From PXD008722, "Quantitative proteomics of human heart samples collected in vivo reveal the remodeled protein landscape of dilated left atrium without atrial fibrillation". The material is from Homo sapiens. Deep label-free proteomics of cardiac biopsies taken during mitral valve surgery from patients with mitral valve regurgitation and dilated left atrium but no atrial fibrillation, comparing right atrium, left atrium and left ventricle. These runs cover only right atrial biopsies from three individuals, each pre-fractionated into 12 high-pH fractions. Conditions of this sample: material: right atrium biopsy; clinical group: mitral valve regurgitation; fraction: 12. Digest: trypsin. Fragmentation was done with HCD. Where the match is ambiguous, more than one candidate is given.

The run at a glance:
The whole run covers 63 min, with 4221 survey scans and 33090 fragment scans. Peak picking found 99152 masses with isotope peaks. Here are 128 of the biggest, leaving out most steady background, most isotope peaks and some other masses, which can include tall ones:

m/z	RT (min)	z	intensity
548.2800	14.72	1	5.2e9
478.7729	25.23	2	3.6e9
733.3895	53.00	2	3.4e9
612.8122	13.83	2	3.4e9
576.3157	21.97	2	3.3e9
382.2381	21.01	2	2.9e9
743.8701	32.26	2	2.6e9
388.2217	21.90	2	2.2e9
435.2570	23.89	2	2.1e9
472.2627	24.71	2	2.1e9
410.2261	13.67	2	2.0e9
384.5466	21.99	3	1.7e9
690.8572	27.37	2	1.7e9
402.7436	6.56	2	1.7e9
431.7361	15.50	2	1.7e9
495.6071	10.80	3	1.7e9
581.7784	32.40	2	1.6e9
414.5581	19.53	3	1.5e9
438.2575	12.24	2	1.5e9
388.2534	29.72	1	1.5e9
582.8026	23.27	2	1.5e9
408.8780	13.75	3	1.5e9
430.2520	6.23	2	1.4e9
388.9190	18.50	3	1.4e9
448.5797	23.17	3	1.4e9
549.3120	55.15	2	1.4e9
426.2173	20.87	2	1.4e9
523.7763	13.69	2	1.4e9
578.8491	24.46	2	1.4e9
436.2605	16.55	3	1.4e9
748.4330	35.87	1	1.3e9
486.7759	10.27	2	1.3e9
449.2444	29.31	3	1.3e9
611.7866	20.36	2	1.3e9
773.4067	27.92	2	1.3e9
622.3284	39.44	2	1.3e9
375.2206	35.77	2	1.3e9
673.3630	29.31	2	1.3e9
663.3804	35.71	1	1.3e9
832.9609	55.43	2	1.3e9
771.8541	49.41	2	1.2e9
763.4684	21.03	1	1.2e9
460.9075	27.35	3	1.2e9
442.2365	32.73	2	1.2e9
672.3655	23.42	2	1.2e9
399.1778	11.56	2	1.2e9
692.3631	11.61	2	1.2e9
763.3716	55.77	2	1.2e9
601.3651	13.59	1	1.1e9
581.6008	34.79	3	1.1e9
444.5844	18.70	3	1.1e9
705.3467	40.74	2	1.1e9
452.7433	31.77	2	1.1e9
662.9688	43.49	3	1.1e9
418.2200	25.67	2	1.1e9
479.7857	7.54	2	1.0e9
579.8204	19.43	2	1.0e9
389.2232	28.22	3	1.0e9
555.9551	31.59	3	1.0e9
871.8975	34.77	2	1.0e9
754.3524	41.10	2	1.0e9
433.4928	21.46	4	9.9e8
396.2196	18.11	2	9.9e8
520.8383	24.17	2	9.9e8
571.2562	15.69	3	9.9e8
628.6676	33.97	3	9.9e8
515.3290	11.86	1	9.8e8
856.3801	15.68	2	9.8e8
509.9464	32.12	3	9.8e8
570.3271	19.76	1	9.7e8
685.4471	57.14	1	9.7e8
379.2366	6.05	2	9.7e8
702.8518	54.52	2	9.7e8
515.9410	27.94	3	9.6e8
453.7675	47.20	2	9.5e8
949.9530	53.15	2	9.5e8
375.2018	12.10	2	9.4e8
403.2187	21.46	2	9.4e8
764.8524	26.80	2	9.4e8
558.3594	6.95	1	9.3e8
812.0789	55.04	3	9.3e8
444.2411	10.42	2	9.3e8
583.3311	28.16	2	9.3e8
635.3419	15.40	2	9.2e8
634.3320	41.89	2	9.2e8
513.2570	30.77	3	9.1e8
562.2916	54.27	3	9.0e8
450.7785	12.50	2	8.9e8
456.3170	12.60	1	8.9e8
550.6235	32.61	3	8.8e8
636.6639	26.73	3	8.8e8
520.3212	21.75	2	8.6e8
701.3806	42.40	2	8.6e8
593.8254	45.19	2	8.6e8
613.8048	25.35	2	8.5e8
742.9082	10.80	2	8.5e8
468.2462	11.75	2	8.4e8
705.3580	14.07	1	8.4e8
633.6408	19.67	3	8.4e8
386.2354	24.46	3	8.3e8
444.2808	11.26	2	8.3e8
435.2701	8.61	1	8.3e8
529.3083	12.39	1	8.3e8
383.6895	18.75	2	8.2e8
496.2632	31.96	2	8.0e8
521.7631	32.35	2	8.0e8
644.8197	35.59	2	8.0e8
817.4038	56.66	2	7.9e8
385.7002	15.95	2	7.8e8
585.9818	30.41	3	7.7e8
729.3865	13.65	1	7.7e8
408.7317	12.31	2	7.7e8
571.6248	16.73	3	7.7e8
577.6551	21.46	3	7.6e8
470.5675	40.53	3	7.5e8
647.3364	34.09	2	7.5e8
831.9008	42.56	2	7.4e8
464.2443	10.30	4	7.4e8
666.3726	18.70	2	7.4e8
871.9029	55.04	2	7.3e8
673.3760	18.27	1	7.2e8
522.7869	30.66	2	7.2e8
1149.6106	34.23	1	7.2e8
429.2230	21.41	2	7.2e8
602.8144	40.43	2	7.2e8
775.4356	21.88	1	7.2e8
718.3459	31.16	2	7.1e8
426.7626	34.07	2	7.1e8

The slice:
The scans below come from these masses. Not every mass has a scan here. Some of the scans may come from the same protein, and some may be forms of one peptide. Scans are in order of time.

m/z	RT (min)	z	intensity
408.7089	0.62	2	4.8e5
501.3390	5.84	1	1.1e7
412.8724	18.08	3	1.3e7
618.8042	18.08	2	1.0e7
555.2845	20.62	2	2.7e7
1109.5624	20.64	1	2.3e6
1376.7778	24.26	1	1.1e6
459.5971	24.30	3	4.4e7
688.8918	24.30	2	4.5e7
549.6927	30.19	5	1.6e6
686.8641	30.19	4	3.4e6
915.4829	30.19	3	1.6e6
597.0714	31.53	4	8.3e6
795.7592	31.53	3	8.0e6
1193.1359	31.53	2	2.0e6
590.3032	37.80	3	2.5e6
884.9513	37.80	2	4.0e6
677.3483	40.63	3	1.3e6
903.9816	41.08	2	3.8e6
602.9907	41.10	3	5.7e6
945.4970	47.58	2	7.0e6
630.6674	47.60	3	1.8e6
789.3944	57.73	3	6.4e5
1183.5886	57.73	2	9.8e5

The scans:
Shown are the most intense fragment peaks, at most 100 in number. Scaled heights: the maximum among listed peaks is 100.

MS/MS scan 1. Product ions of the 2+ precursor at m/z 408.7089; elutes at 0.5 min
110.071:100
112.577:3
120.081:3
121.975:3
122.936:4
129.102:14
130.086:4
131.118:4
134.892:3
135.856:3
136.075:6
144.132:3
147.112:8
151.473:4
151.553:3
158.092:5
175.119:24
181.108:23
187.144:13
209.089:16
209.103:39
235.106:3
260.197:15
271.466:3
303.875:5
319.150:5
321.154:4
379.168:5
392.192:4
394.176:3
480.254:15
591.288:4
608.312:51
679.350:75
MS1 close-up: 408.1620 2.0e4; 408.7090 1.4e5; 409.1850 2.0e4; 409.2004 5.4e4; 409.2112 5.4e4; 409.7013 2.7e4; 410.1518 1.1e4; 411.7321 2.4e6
Best hit: HAQAAYR
Posterior probability: 0.95
Fragment ions:
110.071  immonium H
136.075  immonium Y
158.092  y1-NH3
175.119  y1
181.108  a2
209.103  b2
235.106  AY internal
319.150  b3-H2O
321.154  y2-NH3
392.192  y3-NH3
480.254  y4
591.288  y5-NH3
608.312  y5
679.350  y6

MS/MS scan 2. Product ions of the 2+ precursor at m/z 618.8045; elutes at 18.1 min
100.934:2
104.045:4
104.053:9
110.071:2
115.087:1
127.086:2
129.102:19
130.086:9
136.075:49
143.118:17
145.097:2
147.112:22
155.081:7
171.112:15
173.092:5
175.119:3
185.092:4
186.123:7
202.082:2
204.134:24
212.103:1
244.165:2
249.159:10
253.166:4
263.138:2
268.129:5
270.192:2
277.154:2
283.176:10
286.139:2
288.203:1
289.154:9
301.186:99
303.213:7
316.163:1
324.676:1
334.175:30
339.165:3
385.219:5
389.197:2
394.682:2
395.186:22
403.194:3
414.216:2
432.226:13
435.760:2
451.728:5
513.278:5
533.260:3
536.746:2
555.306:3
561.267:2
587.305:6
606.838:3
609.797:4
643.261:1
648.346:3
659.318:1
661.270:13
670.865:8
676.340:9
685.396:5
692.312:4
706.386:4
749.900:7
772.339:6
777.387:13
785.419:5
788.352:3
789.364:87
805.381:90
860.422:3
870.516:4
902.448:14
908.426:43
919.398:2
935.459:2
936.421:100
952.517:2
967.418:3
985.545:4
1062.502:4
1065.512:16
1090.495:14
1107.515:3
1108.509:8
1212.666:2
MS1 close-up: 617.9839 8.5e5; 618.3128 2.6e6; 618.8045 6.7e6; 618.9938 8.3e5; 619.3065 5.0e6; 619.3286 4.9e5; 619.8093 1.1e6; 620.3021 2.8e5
Best hit: IRDQYEMPGK
Posterior probability: 0.99
Fragment ions:
104.053  immonium M
127.086  PG-CO internal
129.102  y1-H2O
130.086  y1-NH3
136.075  immonium Y
147.112  y1
155.081  PG internal
186.123  y2-H2O
204.134  y2
253.166  b2-NH3
270.192  b2
283.176  y3-H2O
301.186  y3
385.219  b3
394.682  b6-NH3^2
403.194  b6^2
414.216  y4-H2O
432.226  y4
513.278  b4
536.746  b9-H2O^2
561.267  y5
609.797  precursor-H2O^2
648.346  a5
659.318  b5-NH3
676.340  b5
777.387  a6
788.352  b6-NH3
805.381  b6
908.426  a7
919.398  b7-NH3
936.421  b7
967.418  y8
1062.502  a9
1090.495  b9

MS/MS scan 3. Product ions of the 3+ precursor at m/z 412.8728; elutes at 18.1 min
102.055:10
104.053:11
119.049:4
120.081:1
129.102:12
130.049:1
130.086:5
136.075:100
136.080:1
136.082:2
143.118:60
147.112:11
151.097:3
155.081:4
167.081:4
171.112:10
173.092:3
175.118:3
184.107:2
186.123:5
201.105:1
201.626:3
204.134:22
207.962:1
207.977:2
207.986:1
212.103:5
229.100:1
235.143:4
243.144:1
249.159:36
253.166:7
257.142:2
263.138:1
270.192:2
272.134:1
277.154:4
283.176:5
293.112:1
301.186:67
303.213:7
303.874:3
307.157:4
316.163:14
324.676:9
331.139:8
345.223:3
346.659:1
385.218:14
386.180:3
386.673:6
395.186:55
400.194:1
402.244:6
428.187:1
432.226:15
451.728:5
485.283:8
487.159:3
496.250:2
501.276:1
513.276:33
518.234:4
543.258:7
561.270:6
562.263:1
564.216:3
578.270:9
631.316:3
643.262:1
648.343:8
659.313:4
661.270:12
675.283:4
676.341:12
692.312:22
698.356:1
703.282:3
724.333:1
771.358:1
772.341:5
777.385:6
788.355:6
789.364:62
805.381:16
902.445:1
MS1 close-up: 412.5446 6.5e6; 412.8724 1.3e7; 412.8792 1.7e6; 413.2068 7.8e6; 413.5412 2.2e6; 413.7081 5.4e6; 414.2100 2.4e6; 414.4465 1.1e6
The same neutral mass as scan 2, at another charge and at about the same time. Recurring here: scan 2's b4, b5, b6, y1, y2, y3, y4 and y5.
Best hit: IRDQYEMPGK
Posterior probability: 0.99
Fragment ions:
102.055  immonium E
104.053  immonium M
129.102  y1-H2O
130.086  y1-NH3
136.075  immonium Y
147.112  y1
151.097  y3^2
155.081  PG internal
184.107  b3-H2O^2
186.123  y2-H2O
201.105  MP-CO internal
204.134  y2
229.100  MP internal
253.166  b2-NH3
257.142  b4^2
270.192  b2
272.134  y5-H2O^2
283.176  y3-H2O
293.112  YE internal
301.186  y3
385.218  b3
400.194  RDQ internal
432.226  y4
485.283  a4
496.250  b4-NH3
513.276  b4
543.258  y5-H2O
561.270  y5
562.263  y9^2
648.343  a5
659.313  b5-NH3
676.341  b5
724.333  y6
777.385  a6
788.355  b6-NH3
805.381  b6

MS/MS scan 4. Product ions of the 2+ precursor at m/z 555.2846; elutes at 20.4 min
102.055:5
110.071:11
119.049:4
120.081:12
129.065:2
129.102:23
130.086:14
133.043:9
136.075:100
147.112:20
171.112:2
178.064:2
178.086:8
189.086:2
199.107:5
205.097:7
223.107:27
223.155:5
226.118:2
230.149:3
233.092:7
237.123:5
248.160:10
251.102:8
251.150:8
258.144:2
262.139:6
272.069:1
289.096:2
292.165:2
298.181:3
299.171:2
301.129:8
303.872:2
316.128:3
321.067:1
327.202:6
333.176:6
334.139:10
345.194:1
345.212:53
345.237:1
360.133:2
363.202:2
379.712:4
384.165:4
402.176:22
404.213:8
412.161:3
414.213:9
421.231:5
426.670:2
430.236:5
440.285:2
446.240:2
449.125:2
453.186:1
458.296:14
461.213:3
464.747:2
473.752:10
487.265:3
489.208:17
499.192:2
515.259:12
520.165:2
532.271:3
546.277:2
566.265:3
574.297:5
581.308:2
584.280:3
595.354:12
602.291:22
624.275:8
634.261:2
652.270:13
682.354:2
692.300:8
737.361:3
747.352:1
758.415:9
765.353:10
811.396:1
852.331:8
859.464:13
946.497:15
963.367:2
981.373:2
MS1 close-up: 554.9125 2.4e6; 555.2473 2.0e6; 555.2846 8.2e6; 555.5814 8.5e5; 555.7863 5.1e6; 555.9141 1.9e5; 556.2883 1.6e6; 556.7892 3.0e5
Best hit: YSTYHIPTK
Posterior probability: 0.99
Fragment ions:
110.071  immonium H
129.102  y1-H2O
130.086  y1-NH3
136.075  immonium Y
147.112  y1
171.112  PT-CO internal
189.086  ST internal
199.107  PT internal
223.107  a2
223.155  HI-CO internal
230.149  y2-H2O
233.092  b2-H2O
248.160  y2
251.102  b2
251.150  HI internal
298.181  y5^2
301.129  YH internal
327.202  y3-H2O
334.139  b3-H2O
345.212  y3
379.712  y6^2
384.165  TYH-H2O internal
402.176  TYH internal
414.213  YHI internal
421.231  y7-H2O^2
430.236  y7^2
440.285  y4-H2O
458.296  y4
464.747  y8-H2O^2
473.752  y8^2
489.208  STYH internal
515.259  TYHI internal
546.277  precursor-H2O^2
595.354  y5
624.275  a5
634.261  b5-H2O
652.270  b5
737.361  a6
758.415  y6
765.353  b6
859.464  y7
946.497  y8
Another precursor seems to contribute: YKAAFTEC[Carbamidomethyl]C[Carbamidomethyl]QAADK, charge 3, m/z 554.91; its peaks: y2 262.139, b2 292.165, y3 333.176, b3 363.202, y4 404.213, y5 532.271, b5 581.308, b6 682.354, y6 692.300, b7 811.396, y7 852.331, y8 981.373

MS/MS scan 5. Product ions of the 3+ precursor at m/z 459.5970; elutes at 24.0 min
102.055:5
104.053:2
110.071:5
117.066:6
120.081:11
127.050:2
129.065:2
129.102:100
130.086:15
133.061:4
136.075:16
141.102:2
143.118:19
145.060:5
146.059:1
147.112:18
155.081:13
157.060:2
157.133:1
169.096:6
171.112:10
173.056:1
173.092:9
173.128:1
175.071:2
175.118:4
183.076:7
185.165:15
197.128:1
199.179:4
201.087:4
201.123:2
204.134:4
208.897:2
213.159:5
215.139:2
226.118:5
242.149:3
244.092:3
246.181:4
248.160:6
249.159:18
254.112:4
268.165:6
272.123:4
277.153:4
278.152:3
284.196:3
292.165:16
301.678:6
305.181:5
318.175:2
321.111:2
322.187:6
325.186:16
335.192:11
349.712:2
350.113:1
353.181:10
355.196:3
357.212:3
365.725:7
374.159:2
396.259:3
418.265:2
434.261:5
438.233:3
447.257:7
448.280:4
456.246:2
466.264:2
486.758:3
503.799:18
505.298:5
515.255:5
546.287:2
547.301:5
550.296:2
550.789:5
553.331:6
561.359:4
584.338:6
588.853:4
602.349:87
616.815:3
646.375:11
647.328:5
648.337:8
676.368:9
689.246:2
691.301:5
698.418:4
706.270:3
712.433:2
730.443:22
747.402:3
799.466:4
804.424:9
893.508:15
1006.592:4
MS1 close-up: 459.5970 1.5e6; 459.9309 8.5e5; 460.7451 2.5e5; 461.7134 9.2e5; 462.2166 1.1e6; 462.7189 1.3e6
Best hit: EAAVLYKPAVSTK
Posterior probability: 0.99
Fragment ions:
102.055  a1
129.102  y1-H2O
130.086  y1-NH3
136.075  immonium Y
141.102  PA-CO internal
143.118  AV-CO internal
147.112  y1
169.096  PA internal
171.112  AV internal
173.092  a2
183.076  b2-H2O
185.165  VL-CO internal
201.087  b2
213.159  VL internal
242.149  AAV internal
248.160  y2
249.159  LY-CO internal
254.112  b3-H2O
268.165  PAV internal
272.123  b3
277.153  LY internal
284.196  AVL internal
292.165  YK internal
301.678  y6^2
335.192  y3
353.181  b4-H2O
355.196  PAVS internal
357.212  y7-NH3^2
365.725  y7^2
396.259  KPAV internal
434.261  y4
447.257  y8^2
456.246  PAVST internal
466.264  b5-H2O
503.799  y9^2
505.298  y5
553.331  y10^2
584.338  y6-H2O
588.853  y11^2
602.349  y6
712.433  y7-H2O
730.443  y7
893.508  y8
1006.592  y9

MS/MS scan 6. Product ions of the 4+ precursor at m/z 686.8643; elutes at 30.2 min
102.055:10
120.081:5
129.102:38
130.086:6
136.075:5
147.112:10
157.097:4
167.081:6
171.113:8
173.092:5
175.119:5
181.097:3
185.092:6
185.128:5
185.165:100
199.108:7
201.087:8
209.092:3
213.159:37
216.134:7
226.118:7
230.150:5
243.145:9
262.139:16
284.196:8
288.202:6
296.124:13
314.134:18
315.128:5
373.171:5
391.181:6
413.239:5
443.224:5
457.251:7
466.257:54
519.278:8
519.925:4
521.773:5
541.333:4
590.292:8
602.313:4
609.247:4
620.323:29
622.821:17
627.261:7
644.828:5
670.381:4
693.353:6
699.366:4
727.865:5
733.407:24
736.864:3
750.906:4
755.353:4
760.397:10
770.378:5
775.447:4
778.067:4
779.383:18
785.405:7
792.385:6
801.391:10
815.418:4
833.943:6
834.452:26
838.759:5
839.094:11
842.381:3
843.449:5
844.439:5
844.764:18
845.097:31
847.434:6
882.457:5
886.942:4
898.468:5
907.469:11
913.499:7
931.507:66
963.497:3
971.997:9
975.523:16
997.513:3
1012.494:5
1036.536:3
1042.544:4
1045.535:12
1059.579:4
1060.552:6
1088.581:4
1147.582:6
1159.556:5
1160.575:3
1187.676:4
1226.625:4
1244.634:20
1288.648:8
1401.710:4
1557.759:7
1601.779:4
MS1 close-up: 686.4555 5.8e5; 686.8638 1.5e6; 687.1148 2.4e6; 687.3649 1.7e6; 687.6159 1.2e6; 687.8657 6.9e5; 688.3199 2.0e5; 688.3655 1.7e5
Best hit: VIAENKFGLSKPSEPSEPTITKEDK
Posterior probability: 0.99
Fragment ions:
102.055  immonium E
120.081  immonium F
129.102  y1-H2O
130.086  y1-NH3
147.112  y1
157.097  PS-CO internal
167.081  PS-H2O internal
171.113  GL internal
173.092  AE-CO internal
181.097  PT-H2O internal
185.092  PS internal
185.128  IA internal
185.165  a2
199.108  PT internal
201.087  AE internal
213.159  b2
216.134  SK internal
230.150  TK internal
243.145  NK internal
262.139  y2
284.196  b3
296.124  PSE-H2O internal
314.134  PSE internal
315.128  AEN internal
373.171  y3-H2O
391.181  y3
413.239  b4
443.224  AENK internal
457.251  y8-H2O^2
466.257  y8^2
519.278  y4
519.925  y14^3
541.333  PTITK internal
602.313  y5-H2O
620.323  y5
622.821  y11^2
627.261  PSEPSE internal
733.407  y6
750.906  b14^2
770.378  y14-H2O^2
778.067  y21^3
779.383  y14^2
833.943  b16-H2O^2
834.452  y7
844.764  y23^3
845.097  y23^3 iso1
882.457  y24^3
886.942  y16^2
898.468  b17-H2O^2
907.469  b17^2
913.499  y8-H2O
931.507  y8
971.997  y18^2
997.513  b19-H2O^2
1036.536  y19-H2O^2
1042.544  b10-NH3
1045.535  y19^2
1059.579  b10
1060.552  y9
1147.582  y10
1187.676  b11
1226.625  y11-H2O
1244.634  y11
1557.759  y14

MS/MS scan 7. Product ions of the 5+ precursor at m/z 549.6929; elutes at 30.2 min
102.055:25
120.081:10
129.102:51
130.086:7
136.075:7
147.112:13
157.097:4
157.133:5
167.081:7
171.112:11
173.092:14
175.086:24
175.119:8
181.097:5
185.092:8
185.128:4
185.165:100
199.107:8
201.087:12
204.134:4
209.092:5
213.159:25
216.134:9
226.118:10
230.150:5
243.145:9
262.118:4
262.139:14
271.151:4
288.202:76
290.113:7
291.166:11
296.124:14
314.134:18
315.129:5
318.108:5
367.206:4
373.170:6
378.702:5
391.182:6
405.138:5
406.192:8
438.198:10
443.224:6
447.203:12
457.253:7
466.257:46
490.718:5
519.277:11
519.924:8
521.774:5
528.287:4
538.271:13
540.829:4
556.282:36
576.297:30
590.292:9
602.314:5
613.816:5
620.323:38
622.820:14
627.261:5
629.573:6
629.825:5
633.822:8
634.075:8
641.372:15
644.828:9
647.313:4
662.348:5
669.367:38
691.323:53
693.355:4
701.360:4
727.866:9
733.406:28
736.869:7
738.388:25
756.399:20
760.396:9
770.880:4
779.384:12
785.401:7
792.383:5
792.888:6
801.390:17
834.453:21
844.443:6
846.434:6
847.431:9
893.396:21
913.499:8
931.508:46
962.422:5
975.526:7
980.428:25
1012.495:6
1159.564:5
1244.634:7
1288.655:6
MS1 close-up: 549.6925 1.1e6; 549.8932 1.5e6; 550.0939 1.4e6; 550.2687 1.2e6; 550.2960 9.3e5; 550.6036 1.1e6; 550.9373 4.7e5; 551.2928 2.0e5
Same neutral mass as scan 6, at another charge and at about the same time. Shared peaks include scan 6's y6, y7, y8, y8^2, y11, y11^2, y14^2 and y14^3.
Best hit: VIAENKFGLSKPSEPSEPTITKEDK
Posterior probability: 0.90
Fragment ions:
102.055  immonium E
120.081  immonium F
129.102  y1-H2O
130.086  y1-NH3
147.112  y1
185.165  a2
213.159  b2
262.139  y2
296.124  PSE-H2O internal
314.134  PSE internal
315.129  AEN internal
367.206  y6^2
373.170  y3-H2O
391.182  y3
443.224  AENK internal
457.253  y8-H2O^2
466.257  y8^2
519.277  y4
519.924  y14^3
602.314  y5-H2O
613.816  y11-H2O^2
620.323  y5
622.820  y11^2
627.261  PSEPSE internal
733.406  y6
779.384  y14^2
834.453  y7
913.499  y8-H2O
931.508  y8
1244.634  y11

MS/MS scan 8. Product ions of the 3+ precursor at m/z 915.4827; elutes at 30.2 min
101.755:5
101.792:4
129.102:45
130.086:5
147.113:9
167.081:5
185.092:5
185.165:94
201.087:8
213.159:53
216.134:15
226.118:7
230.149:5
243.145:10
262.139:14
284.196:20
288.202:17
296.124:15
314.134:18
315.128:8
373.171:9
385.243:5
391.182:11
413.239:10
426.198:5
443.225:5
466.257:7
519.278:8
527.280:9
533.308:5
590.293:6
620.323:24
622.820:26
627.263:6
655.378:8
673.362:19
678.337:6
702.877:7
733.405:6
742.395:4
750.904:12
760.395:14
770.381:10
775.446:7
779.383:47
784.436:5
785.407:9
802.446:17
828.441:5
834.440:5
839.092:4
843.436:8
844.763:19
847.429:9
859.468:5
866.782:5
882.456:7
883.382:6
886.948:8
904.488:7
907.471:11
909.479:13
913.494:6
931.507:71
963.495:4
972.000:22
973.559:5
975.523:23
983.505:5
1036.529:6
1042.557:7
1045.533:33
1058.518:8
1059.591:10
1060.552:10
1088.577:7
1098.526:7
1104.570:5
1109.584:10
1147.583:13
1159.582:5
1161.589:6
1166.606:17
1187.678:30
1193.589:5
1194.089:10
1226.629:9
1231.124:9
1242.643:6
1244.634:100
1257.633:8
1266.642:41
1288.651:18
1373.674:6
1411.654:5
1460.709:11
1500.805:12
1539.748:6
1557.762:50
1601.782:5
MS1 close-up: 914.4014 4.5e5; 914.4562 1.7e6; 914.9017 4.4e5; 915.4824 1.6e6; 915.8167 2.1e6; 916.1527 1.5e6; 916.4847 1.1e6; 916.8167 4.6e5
Same neutral mass as scan 6, in a different charge state and at about the same time. Shared peaks include scan 6's y11^2, y14, y14^2, y16^2, y18^2, y19^2, y23^3 and y24^3.
Best hit: VIAENKFGLSKPSEPSEPTITKEDK
Posterior probability: 0.99
Fragment ions:
129.102  y1-H2O
130.086  y1-NH3
147.113  y1
167.081  PS-H2O internal
185.092  PS internal
185.165  a2
201.087  AE internal
213.159  b2
216.134  SK internal
230.149  TK internal
243.145  NK internal
262.139  y2
284.196  b3
296.124  PSE-H2O internal
314.134  PSE internal
315.128  AEN internal
373.171  y3-H2O
385.243  a4
391.182  y3
413.239  b4
443.225  AENK internal
466.257  y8^2
519.278  y4
527.280  b5
620.323  y5
622.820  y11^2
627.263  PSEPSE internal
655.378  b6
678.337  y12-H2O^2
733.405  y6
742.395  b14-NH3^2
750.904  b14^2
770.381  y14-H2O^2
779.383  y14^2
784.436  b7-H2O
802.446  b7
834.440  b16-NH3^2
843.436  y15^2
844.763  y23^3
859.468  b8
882.456  y24^3
886.948  y16^2
907.471  b17^2
909.479  precursor-H2O^3
913.494  y8-H2O
931.507  y8
963.495  y18-NH3^2
972.000  y18^2
1036.529  y19-H2O^2
1042.557  b10-NH3
1045.533  y19^2
1059.591  b10
1060.552  y9
1104.570  b21-H2O^2
1109.584  y20^2
1147.583  y10
1166.606  y21^2
1187.678  b11
1226.629  y11-H2O
1231.124  y22^2
1244.634  y11
1257.633  y23-H2O^2
1266.642  y23^2
1373.674  y12
1460.709  y13
1500.805  b14
1539.748  y14-H2O
1557.762  y14

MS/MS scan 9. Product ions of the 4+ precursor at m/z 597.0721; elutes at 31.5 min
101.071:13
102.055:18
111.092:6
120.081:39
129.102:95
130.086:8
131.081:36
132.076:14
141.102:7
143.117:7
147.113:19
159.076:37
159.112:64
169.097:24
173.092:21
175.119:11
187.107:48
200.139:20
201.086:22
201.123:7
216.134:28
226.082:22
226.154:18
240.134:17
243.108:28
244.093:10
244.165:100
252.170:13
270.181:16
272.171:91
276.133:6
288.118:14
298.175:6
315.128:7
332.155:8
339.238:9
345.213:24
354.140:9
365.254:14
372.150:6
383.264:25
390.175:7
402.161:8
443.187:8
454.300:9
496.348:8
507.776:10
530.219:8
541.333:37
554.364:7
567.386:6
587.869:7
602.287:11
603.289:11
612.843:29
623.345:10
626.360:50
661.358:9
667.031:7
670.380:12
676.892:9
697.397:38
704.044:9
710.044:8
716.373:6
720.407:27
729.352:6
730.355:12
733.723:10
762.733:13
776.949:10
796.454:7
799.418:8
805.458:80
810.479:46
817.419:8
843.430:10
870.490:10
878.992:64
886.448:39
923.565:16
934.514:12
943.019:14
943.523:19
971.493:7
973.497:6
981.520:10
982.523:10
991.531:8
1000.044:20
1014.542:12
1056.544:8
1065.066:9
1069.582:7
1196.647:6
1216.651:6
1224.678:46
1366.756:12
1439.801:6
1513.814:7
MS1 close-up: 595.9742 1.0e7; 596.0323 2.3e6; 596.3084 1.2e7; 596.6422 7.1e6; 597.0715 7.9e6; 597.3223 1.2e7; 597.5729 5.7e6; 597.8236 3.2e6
Best hit: VSAENQFGISKPLKSEEPVTPK
Posterior probability: 0.99
Fragment ions:
101.071  immonium Q
102.055  immonium E
120.081  immonium F
129.102  y1-H2O
130.086  y1-NH3
131.081  SA-CO internal
147.113  y1
159.076  SA internal
159.112  a2
169.097  b2-H2O
173.092  AE-CO internal
187.107  b2
201.086  AE internal
201.123  IS internal
216.134  SK internal
226.082  EN-H2O internal
226.154  y2-H2O
240.134  b3-H2O
243.108  NQ internal
244.093  EN internal
244.165  y2
276.133  QF internal
288.118  SAE internal
298.175  PVT internal
315.128  AEN internal
339.238  KPL internal
345.213  y3
354.140  ENQ-H2O internal
372.150  ENQ internal
390.175  NQF internal
402.161  SAEN internal
443.187  AENQ internal
507.776  y9^2
541.333  y5
612.843  y11^2
667.031  y18^3
670.380  y6
676.892  y12^2
710.044  y19^3
720.407  y13^2
733.723  y20^3
762.733  y21^3
776.949  y14^2
796.454  y15-H2O^2
799.418  y7
805.458  y15^2
878.992  y16^2
886.448  y8
934.514  y17-NH3^2
943.019  y17^2
943.523  y17^2 iso1
971.493  b18^2
991.531  y18-NH3^2
1000.044  y18^2
1014.542  y9
1224.678  y11
1439.801  y13

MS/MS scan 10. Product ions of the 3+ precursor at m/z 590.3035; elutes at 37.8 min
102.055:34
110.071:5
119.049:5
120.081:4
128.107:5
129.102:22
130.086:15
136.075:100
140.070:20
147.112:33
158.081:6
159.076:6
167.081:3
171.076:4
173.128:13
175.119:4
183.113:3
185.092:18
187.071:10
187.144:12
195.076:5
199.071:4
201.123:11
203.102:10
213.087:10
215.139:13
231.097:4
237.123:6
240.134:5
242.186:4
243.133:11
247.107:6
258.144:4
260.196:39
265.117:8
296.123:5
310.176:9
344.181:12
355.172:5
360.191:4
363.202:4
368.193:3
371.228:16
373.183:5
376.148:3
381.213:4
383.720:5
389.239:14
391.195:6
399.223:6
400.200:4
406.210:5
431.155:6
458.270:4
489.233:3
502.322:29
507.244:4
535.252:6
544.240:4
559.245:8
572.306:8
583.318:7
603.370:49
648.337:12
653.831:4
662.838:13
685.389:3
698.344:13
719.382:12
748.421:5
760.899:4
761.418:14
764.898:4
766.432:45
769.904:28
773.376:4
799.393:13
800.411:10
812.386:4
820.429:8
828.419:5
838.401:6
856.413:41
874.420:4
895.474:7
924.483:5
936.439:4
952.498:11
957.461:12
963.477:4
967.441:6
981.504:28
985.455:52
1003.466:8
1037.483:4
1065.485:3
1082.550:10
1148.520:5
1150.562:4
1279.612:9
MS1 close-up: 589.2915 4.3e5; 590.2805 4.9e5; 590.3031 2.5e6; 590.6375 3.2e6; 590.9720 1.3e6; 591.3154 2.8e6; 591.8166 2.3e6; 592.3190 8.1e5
Best hit: ETTIRDTGEYTLELK
Posterior probability: 0.99
Fragment ions:
102.055  a1
129.102  y1-H2O
130.086  y1-NH3
136.075  immonium Y
147.112  y1
159.076  TG internal
187.071  GE internal
187.144  TI-CO internal
203.102  a2
213.087  b2-H2O
215.139  TI internal
231.097  b2
237.123  YT-CO internal
242.186  y2-H2O
243.133  LE internal
247.107  YT-H2O internal
260.196  y2
265.117  YT internal
344.181  TLE internal
355.172  RDT-H2O internal
371.228  y3-H2O
373.183  RDT internal
383.720  y6^2
389.239  y3
400.200  b7-H2O^2
502.322  y4
507.244  EYTL internal
583.318  b5-H2O
603.370  y5
653.831  y11-H2O^2
662.838  y11^2
698.344  b6-H2O
719.382  y12^2
748.421  y6-H2O
760.899  y13-H2O^2
766.432  y6
769.904  y13^2
799.393  b7-H2O
820.429  y14^2
856.413  b8-H2O
874.420  b8
895.474  y7
952.498  y8
985.455  b9-H2O
1003.466  b9
1148.520  b10-H2O
1150.562  y10-H2O

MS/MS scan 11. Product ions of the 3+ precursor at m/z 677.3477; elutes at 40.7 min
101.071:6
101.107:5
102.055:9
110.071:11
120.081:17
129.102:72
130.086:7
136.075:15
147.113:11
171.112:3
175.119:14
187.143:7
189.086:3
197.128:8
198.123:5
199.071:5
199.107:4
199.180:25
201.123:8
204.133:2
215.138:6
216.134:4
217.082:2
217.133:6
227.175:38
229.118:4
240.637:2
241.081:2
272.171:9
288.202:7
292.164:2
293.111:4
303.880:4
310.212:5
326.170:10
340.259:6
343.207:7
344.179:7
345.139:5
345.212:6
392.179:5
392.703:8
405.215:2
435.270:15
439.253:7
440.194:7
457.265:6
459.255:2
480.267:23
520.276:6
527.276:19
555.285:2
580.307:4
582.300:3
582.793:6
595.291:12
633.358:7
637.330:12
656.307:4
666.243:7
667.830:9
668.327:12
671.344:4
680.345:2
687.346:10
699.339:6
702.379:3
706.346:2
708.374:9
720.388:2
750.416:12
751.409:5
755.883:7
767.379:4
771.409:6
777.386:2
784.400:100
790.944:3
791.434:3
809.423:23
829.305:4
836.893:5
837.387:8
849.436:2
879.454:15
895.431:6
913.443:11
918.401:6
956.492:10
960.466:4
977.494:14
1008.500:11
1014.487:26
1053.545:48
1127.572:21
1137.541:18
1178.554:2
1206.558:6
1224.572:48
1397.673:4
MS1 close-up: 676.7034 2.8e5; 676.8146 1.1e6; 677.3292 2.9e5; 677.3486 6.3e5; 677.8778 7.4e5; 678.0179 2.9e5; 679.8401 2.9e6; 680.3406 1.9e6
Best hit: KYEVLSQ[Deamidated]QPFTLDHAPR
Posterior probability: 0.80
Not ruled out: KYEVLSQQ[Deamidated]PFTLDHAPR, probability 0.15
Fragment ions under the best match:
101.071  immonium Q
101.107  a1
102.055  immonium E
110.071  immonium H
120.081  immonium F
136.075  immonium Y
175.119  y1
240.637  y4^2
272.171  y2
292.164  b2
343.207  y3
345.139  SQ[Deamidated]Q internal
392.179  YEV internal
405.215  y7^2
459.255  PFTL internal
480.267  y4
520.276  b4
527.276  y9^2
582.300  y10-H2O^2
582.793  y10-NH3^2
595.291  y5
633.358  b5
671.344  precursor-H2O^3
699.339  y12^2
702.379  b6-H2O
708.374  y6
720.388  b6
755.883  y13^2
767.379  b13-NH3^2
809.423  y7
849.436  b7
956.492  y8
960.466  b8-NH3
977.494  b8
1053.545  y9
1397.673  y12

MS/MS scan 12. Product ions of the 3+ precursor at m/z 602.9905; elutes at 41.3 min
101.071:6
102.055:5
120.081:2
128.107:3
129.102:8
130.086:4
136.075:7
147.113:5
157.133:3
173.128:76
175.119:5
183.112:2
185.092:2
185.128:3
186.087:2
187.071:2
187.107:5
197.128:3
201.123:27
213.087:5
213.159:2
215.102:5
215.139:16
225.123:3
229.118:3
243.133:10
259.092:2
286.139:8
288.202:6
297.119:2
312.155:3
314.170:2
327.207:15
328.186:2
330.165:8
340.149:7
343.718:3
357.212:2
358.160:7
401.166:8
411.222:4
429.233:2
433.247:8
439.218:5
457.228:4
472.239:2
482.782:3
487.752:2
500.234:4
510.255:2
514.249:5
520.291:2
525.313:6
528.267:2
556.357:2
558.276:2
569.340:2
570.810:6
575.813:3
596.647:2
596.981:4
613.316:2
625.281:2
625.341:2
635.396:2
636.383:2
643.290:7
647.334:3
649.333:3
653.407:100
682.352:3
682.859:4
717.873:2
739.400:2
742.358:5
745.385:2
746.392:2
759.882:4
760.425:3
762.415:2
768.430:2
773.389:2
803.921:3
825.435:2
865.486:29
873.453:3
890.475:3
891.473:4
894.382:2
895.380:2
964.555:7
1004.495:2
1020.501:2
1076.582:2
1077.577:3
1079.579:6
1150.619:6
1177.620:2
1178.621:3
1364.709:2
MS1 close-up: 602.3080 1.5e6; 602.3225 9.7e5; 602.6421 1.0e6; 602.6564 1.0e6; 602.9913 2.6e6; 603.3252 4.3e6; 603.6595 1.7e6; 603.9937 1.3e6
Best hit: TVELDVADVPDPPRGVK
Posterior probability: 0.99
Fragment ions:
102.055  immonium E
129.102  y1-H2O
130.086  y1-NH3
147.113  y1
173.128  a2
183.112  b2-H2O
185.092  PD-CO internal
187.071  AD internal
187.107  DV-CO internal
197.128  VP internal
201.123  b2
213.087  PD internal
215.102  DV internal
215.139  EL-CO internal
225.123  EL-H2O internal
229.118  VE internal
243.133  EL internal
286.139  DVA internal
312.155  b3-H2O
327.207  y6^2
328.186  LDV internal
330.165  b3
340.149  ELD-H2O internal
358.160  ELD internal
401.166  DVAD internal
433.247  y8^2
457.228  VELD internal
482.782  y9^2
556.357  y5
558.276  b5
575.813  y11^2
596.981  precursor-H2O^3
625.341  y12^2
636.383  y6-NH3
653.407  y6
682.859  y13^2
739.400  y14^2
768.430  y7
803.921  y15^2
865.486  y8
964.555  y9
1079.579  y10
1150.619  y11
1364.709  y13

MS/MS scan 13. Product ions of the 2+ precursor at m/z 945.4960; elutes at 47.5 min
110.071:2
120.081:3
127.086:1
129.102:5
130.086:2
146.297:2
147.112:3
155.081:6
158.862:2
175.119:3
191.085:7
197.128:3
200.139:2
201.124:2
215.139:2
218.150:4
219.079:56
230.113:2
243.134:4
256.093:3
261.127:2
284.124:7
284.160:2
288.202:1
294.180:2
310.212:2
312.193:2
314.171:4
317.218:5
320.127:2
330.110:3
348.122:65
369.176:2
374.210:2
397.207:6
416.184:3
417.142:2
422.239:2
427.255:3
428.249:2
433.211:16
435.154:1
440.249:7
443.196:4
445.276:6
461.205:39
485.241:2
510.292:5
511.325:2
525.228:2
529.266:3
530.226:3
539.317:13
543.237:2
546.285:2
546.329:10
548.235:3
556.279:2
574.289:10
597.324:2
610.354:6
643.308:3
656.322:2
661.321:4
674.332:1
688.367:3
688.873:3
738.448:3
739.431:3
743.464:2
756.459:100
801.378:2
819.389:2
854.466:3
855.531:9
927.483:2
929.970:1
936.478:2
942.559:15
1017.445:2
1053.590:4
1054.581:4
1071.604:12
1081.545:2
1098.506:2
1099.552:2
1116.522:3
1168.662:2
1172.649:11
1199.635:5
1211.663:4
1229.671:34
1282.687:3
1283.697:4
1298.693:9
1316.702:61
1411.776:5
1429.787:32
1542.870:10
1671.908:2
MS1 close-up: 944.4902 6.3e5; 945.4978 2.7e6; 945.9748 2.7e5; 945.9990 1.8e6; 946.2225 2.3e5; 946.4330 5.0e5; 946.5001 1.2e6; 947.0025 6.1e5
Best hit: M[Oxidation]AEILSGTESVPLTQVAK
Posterior probability: 0.99
Fragment ions:
129.102  y1-H2O
130.086  y1-NH3
147.112  y1
155.081  b2-CH4SO
191.085  a2
197.128  VP internal
200.139  y2-H2O
201.124  y2-NH3
215.139  LT internal
218.150  y2
219.079  b2
230.113  TQ internal
243.134  EI internal
284.124  b3-CH4SO
284.160  SVP internal
294.180  PLT-H2O internal
310.212  VPL internal
312.193  PLT internal
314.171  AEI internal
317.218  y3
320.127  a3
330.110  b3-H2O
348.122  b3
397.207  b4-CH4SO
427.255  AEIL internal
428.249  y4-NH3
433.211  a4
440.249  PLTQ internal
443.196  b4-H2O
445.276  y4
461.205  b4
510.292  b5-CH4SO
539.317  PLTQV internal
556.279  b5-H2O
574.289  b5
597.324  b6-CH4SO
610.354  PLTQVA internal
643.308  b6-H2O
661.321  b6
738.448  y7-H2O
739.431  y7-NH3
756.459  y7
801.378  b8-H2O
819.389  b8
855.531  y8
942.559  y9
1017.445  b10-H2O
1053.590  y10-H2O
1054.581  y10-NH3
1071.604  y10
1116.522  b11-H2O
1172.649  y11
1211.663  y12-H2O
1229.671  y12
1298.693  y13-H2O
1316.702  y13
1411.776  y14-H2O
1429.787  y14
1542.870  y15
1671.908  y16

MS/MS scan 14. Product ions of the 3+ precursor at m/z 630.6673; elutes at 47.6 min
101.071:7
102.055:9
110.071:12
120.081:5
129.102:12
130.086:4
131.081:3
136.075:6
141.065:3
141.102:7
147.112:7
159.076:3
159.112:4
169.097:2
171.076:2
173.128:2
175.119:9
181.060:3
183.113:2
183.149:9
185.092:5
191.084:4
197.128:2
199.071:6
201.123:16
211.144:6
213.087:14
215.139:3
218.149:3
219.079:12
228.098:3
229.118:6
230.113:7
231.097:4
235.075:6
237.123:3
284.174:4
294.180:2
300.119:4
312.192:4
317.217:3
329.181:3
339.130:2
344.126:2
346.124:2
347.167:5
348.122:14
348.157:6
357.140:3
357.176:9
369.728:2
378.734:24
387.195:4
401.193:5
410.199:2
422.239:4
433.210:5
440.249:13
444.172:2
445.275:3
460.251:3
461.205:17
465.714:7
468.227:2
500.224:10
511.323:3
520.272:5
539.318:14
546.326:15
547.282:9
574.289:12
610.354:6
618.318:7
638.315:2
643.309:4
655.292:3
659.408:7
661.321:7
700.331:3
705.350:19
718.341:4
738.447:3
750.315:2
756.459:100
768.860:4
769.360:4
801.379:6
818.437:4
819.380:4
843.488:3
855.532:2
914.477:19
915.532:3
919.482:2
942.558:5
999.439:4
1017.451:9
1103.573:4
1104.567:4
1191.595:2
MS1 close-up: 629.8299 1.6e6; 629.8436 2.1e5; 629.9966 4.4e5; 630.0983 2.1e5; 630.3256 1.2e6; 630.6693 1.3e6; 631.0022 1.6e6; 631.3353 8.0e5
Same neutral mass as scan 13, in a different charge state and at about the same time. Shared peaks include scan 13's b6, y1, y2, y3, y4, y7, y8 and y9.
Best hit: M[Oxidation]AEILSGTESVPLTQVAK
Posterior probability: 0.99
Fragment ions:
101.071  immonium Q
102.055  immonium E
129.102  y1-H2O
130.086  y1-NH3
131.081  GT-CO internal
141.065  GT-H2O internal
147.112  y1
159.076  GT internal
159.112  y3^2
183.149  PL-CO internal
191.084  a2
197.128  VP internal
201.123  y2-NH3
211.144  PL internal
213.087  TE-H2O internal
215.139  LT internal
218.149  y2
219.079  b2
230.113  TQ internal
231.097  TE internal
294.180  PLT-H2O internal
312.192  PLT internal
317.217  y3
329.181  TQV internal
348.122  b3
369.728  y7-H2O^2
378.734  y7^2
433.210  a4
440.249  PLTQ internal
445.275  y4
461.205  b4
539.318  PLTQV internal
546.326  y5
574.289  b5
610.354  PLTQVA internal
643.309  b6-H2O
659.408  y6
661.321  b6
700.331  b7-H2O
718.341  b7
738.447  y7-H2O
756.459  y7
801.379  b8-H2O
855.532  y8
942.558  y9
1017.451  b10-H2O

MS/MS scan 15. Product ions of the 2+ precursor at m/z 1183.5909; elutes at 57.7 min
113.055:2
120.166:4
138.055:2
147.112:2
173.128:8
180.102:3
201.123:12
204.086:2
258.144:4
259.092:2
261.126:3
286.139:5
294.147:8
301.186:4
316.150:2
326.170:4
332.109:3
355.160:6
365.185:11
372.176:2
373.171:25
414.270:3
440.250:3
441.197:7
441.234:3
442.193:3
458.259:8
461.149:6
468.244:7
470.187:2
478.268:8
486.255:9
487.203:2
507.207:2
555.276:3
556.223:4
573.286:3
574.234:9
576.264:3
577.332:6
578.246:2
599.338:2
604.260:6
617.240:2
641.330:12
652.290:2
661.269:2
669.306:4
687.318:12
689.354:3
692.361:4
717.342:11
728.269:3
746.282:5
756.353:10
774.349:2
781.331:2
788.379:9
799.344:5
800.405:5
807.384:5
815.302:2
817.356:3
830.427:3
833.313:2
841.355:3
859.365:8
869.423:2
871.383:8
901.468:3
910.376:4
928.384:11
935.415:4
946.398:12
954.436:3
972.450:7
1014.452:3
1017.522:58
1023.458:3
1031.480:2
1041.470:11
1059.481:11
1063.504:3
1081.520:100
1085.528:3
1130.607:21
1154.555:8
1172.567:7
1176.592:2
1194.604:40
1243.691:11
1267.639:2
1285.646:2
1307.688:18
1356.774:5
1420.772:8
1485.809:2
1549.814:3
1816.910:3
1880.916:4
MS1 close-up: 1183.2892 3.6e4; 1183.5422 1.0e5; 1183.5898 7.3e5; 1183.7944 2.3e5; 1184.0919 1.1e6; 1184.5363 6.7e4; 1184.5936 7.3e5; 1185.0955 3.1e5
Best hit: SLGDISDEELLLPIDDYLAM[Oxidation]K
Posterior probability: 0.99
Fragment ions:
147.112  y1
173.128  a2
201.123  b2
258.144  b3
259.092  EE internal
286.139  LGD internal
294.147  y2
301.186  y3-CH4SO
316.150  DIS internal
326.170  PID internal
332.109  SDE internal
355.160  b4-H2O
365.185  y3
372.176  EEL internal
373.171  b4
414.270  y4-CH4SO
441.197  PIDD internal
458.259  a5
461.149  SDEE internal
468.244  b5-H2O
478.268  y4
486.255  b5
487.203  DEEL internal
507.207  IDDY internal
555.276  b6-H2O
573.286  b6
577.332  y5-CH4SO
604.260  PIDDY internal
641.330  y5
692.361  y6-CH4SO
717.342  PIDDYL internal
756.353  y6
799.344  b8-H2O
807.384  y7-CH4SO
817.356  b8
871.383  y7
928.384  b9-H2O
946.398  b9
1017.522  y9-CH4SO
1031.480  a10
1041.470  b10-H2O
1059.481  b10
1063.504  y9-H2O
1081.520  y9
1130.607  y10-CH4SO
1154.555  b11-H2O
1172.567  b11
1176.592  y10-H2O
1194.604  y10
1243.691  y11-CH4SO
1267.639  b12-H2O
1285.646  b12
1307.688  y11
1356.774  y12-CH4SO
1420.772  y12
1485.809  y13-CH4SO
1549.814  y13
1816.910  y16-CH4SO
1880.916  y16

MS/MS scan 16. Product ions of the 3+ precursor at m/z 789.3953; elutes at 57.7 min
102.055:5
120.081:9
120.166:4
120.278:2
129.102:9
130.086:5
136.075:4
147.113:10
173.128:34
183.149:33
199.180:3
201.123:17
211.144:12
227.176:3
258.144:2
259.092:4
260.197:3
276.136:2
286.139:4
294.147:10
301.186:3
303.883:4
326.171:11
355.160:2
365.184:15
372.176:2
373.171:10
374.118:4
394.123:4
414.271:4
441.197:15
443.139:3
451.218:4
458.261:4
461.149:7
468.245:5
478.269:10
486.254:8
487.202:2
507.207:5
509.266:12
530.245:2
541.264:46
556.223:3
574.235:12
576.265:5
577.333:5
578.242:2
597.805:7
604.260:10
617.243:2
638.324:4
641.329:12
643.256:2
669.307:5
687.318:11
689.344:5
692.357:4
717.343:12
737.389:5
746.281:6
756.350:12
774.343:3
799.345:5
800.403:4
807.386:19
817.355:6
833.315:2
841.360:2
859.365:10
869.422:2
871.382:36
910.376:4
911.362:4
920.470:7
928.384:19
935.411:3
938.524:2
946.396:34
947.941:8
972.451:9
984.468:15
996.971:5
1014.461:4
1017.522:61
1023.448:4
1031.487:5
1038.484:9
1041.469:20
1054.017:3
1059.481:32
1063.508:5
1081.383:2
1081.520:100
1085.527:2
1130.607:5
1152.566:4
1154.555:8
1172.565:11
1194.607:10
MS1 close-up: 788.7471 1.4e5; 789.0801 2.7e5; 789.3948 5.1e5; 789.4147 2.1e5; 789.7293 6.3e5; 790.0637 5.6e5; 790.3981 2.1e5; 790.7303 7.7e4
Same neutral mass as scan 15, at another charge and at about the same time. The peaks in common include that scan's y2, y3, y4, y5, y6, y7, y9 and y10.
Best hit: SLGDISDEELLLPIDDYLAM[Oxidation]K
Posterior probability: 0.99
Fragment ions:
102.055  immonium E
129.102  y1-H2O
130.086  y1-NH3
136.075  immonium Y
147.113  y1
173.128  a2
183.149  LP-CO internal
199.180  LL-CO internal
201.123  b2
211.144  LP internal
227.176  LL internal
258.144  b3
259.092  EE internal
276.136  y2-H2O
286.139  LGD internal
294.147  y2
301.186  y3-CH4SO
326.171  PID internal
355.160  b4-H2O
365.184  y3
372.176  EEL internal
373.171  b4
374.118  DEE internal
394.123  DDY internal
414.271  y4-CH4SO
441.197  PIDD internal
458.261  a5
461.149  SDEE internal
468.245  b5-H2O
478.269  y4
486.254  b5
487.202  DEEL internal
507.207  IDDY internal
509.266  y9-CH4SO^2
541.264  y9^2
577.333  y5-CH4SO
597.805  y10^2
604.260  PIDDY internal
641.329  y5
692.357  y6-CH4SO
717.343  PIDDYL internal
756.350  y6
799.345  b8-H2O
807.386  y7-CH4SO
817.355  b8
871.382  y7
920.470  y8-CH4SO
928.384  b9-H2O
946.396  b9
984.468  y8
1017.522  y9-CH4SO
1031.487  a10
1041.469  b10-H2O
1059.481  b10
1063.508  y9-H2O
1081.520  y9
1130.607  y10-CH4SO
1154.555  b11-H2O
1172.565  b11
1194.607  y10

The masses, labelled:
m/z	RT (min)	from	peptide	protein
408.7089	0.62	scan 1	HAQAAYR	TTN
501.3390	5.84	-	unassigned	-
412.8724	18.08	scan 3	IRDQYEMPGK	TTN
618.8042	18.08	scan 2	IRDQYEMPGK	TTN
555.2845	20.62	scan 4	YSTYHIPTK	TTN
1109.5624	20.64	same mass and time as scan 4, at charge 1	YSTYHIPTK	TTN
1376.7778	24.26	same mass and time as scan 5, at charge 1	EAAVLYKPAVSTK	TTN
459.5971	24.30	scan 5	EAAVLYKPAVSTK	TTN
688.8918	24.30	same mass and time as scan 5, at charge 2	EAAVLYKPAVSTK	TTN
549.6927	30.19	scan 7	VIAENKFGLSKPSEPSEPTITKEDK	TTN
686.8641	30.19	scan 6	VIAENKFGLSKPSEPSEPTITKEDK	TTN
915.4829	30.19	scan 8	VIAENKFGLSKPSEPSEPTITKEDK	TTN
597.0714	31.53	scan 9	VSAENQFGISKPLKSEEPVTPK	TTN
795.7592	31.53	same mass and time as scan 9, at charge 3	VSAENQFGISKPLKSEEPVTPK	TTN
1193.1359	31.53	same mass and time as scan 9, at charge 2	VSAENQFGISKPLKSEEPVTPK	TTN
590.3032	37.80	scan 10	ETTIRDTGEYTLELK	TTN
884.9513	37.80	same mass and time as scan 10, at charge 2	ETTIRDTGEYTLELK	TTN
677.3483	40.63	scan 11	KYEVLSQ[Deamidated]QPFTLDHAPR (site uncertain)	TTN
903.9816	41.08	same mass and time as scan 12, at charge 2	TVELDVADVPDPPRGVK	TTN
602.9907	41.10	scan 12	TVELDVADVPDPPRGVK	TTN
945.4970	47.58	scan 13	M[Oxidation]AEILSGTESVPLTQVAK	TTN
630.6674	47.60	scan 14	M[Oxidation]AEILSGTESVPLTQVAK	TTN
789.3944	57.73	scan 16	SLGDISDEELLLPIDDYLAM[Oxidation]K	TTN
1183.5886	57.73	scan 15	SLGDISDEELLLPIDDYLAM[Oxidation]K	TTN

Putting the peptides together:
- Scans 1, 2, 3, 4, 5, 6, 7, 8, 9, 10, 11, 12, 13, 14, 15 and 16: 11 peptides of Titin (TTN, Q8WZ42). These scans cover residues 30727-30741, 31229-31250, 32040-32056, 32121-32145, 32842-32859, 32864-32876, 32933-32942, 33013-33033, 33087-33095, 33109-33115 and 33286-33302 of its 34350 residues.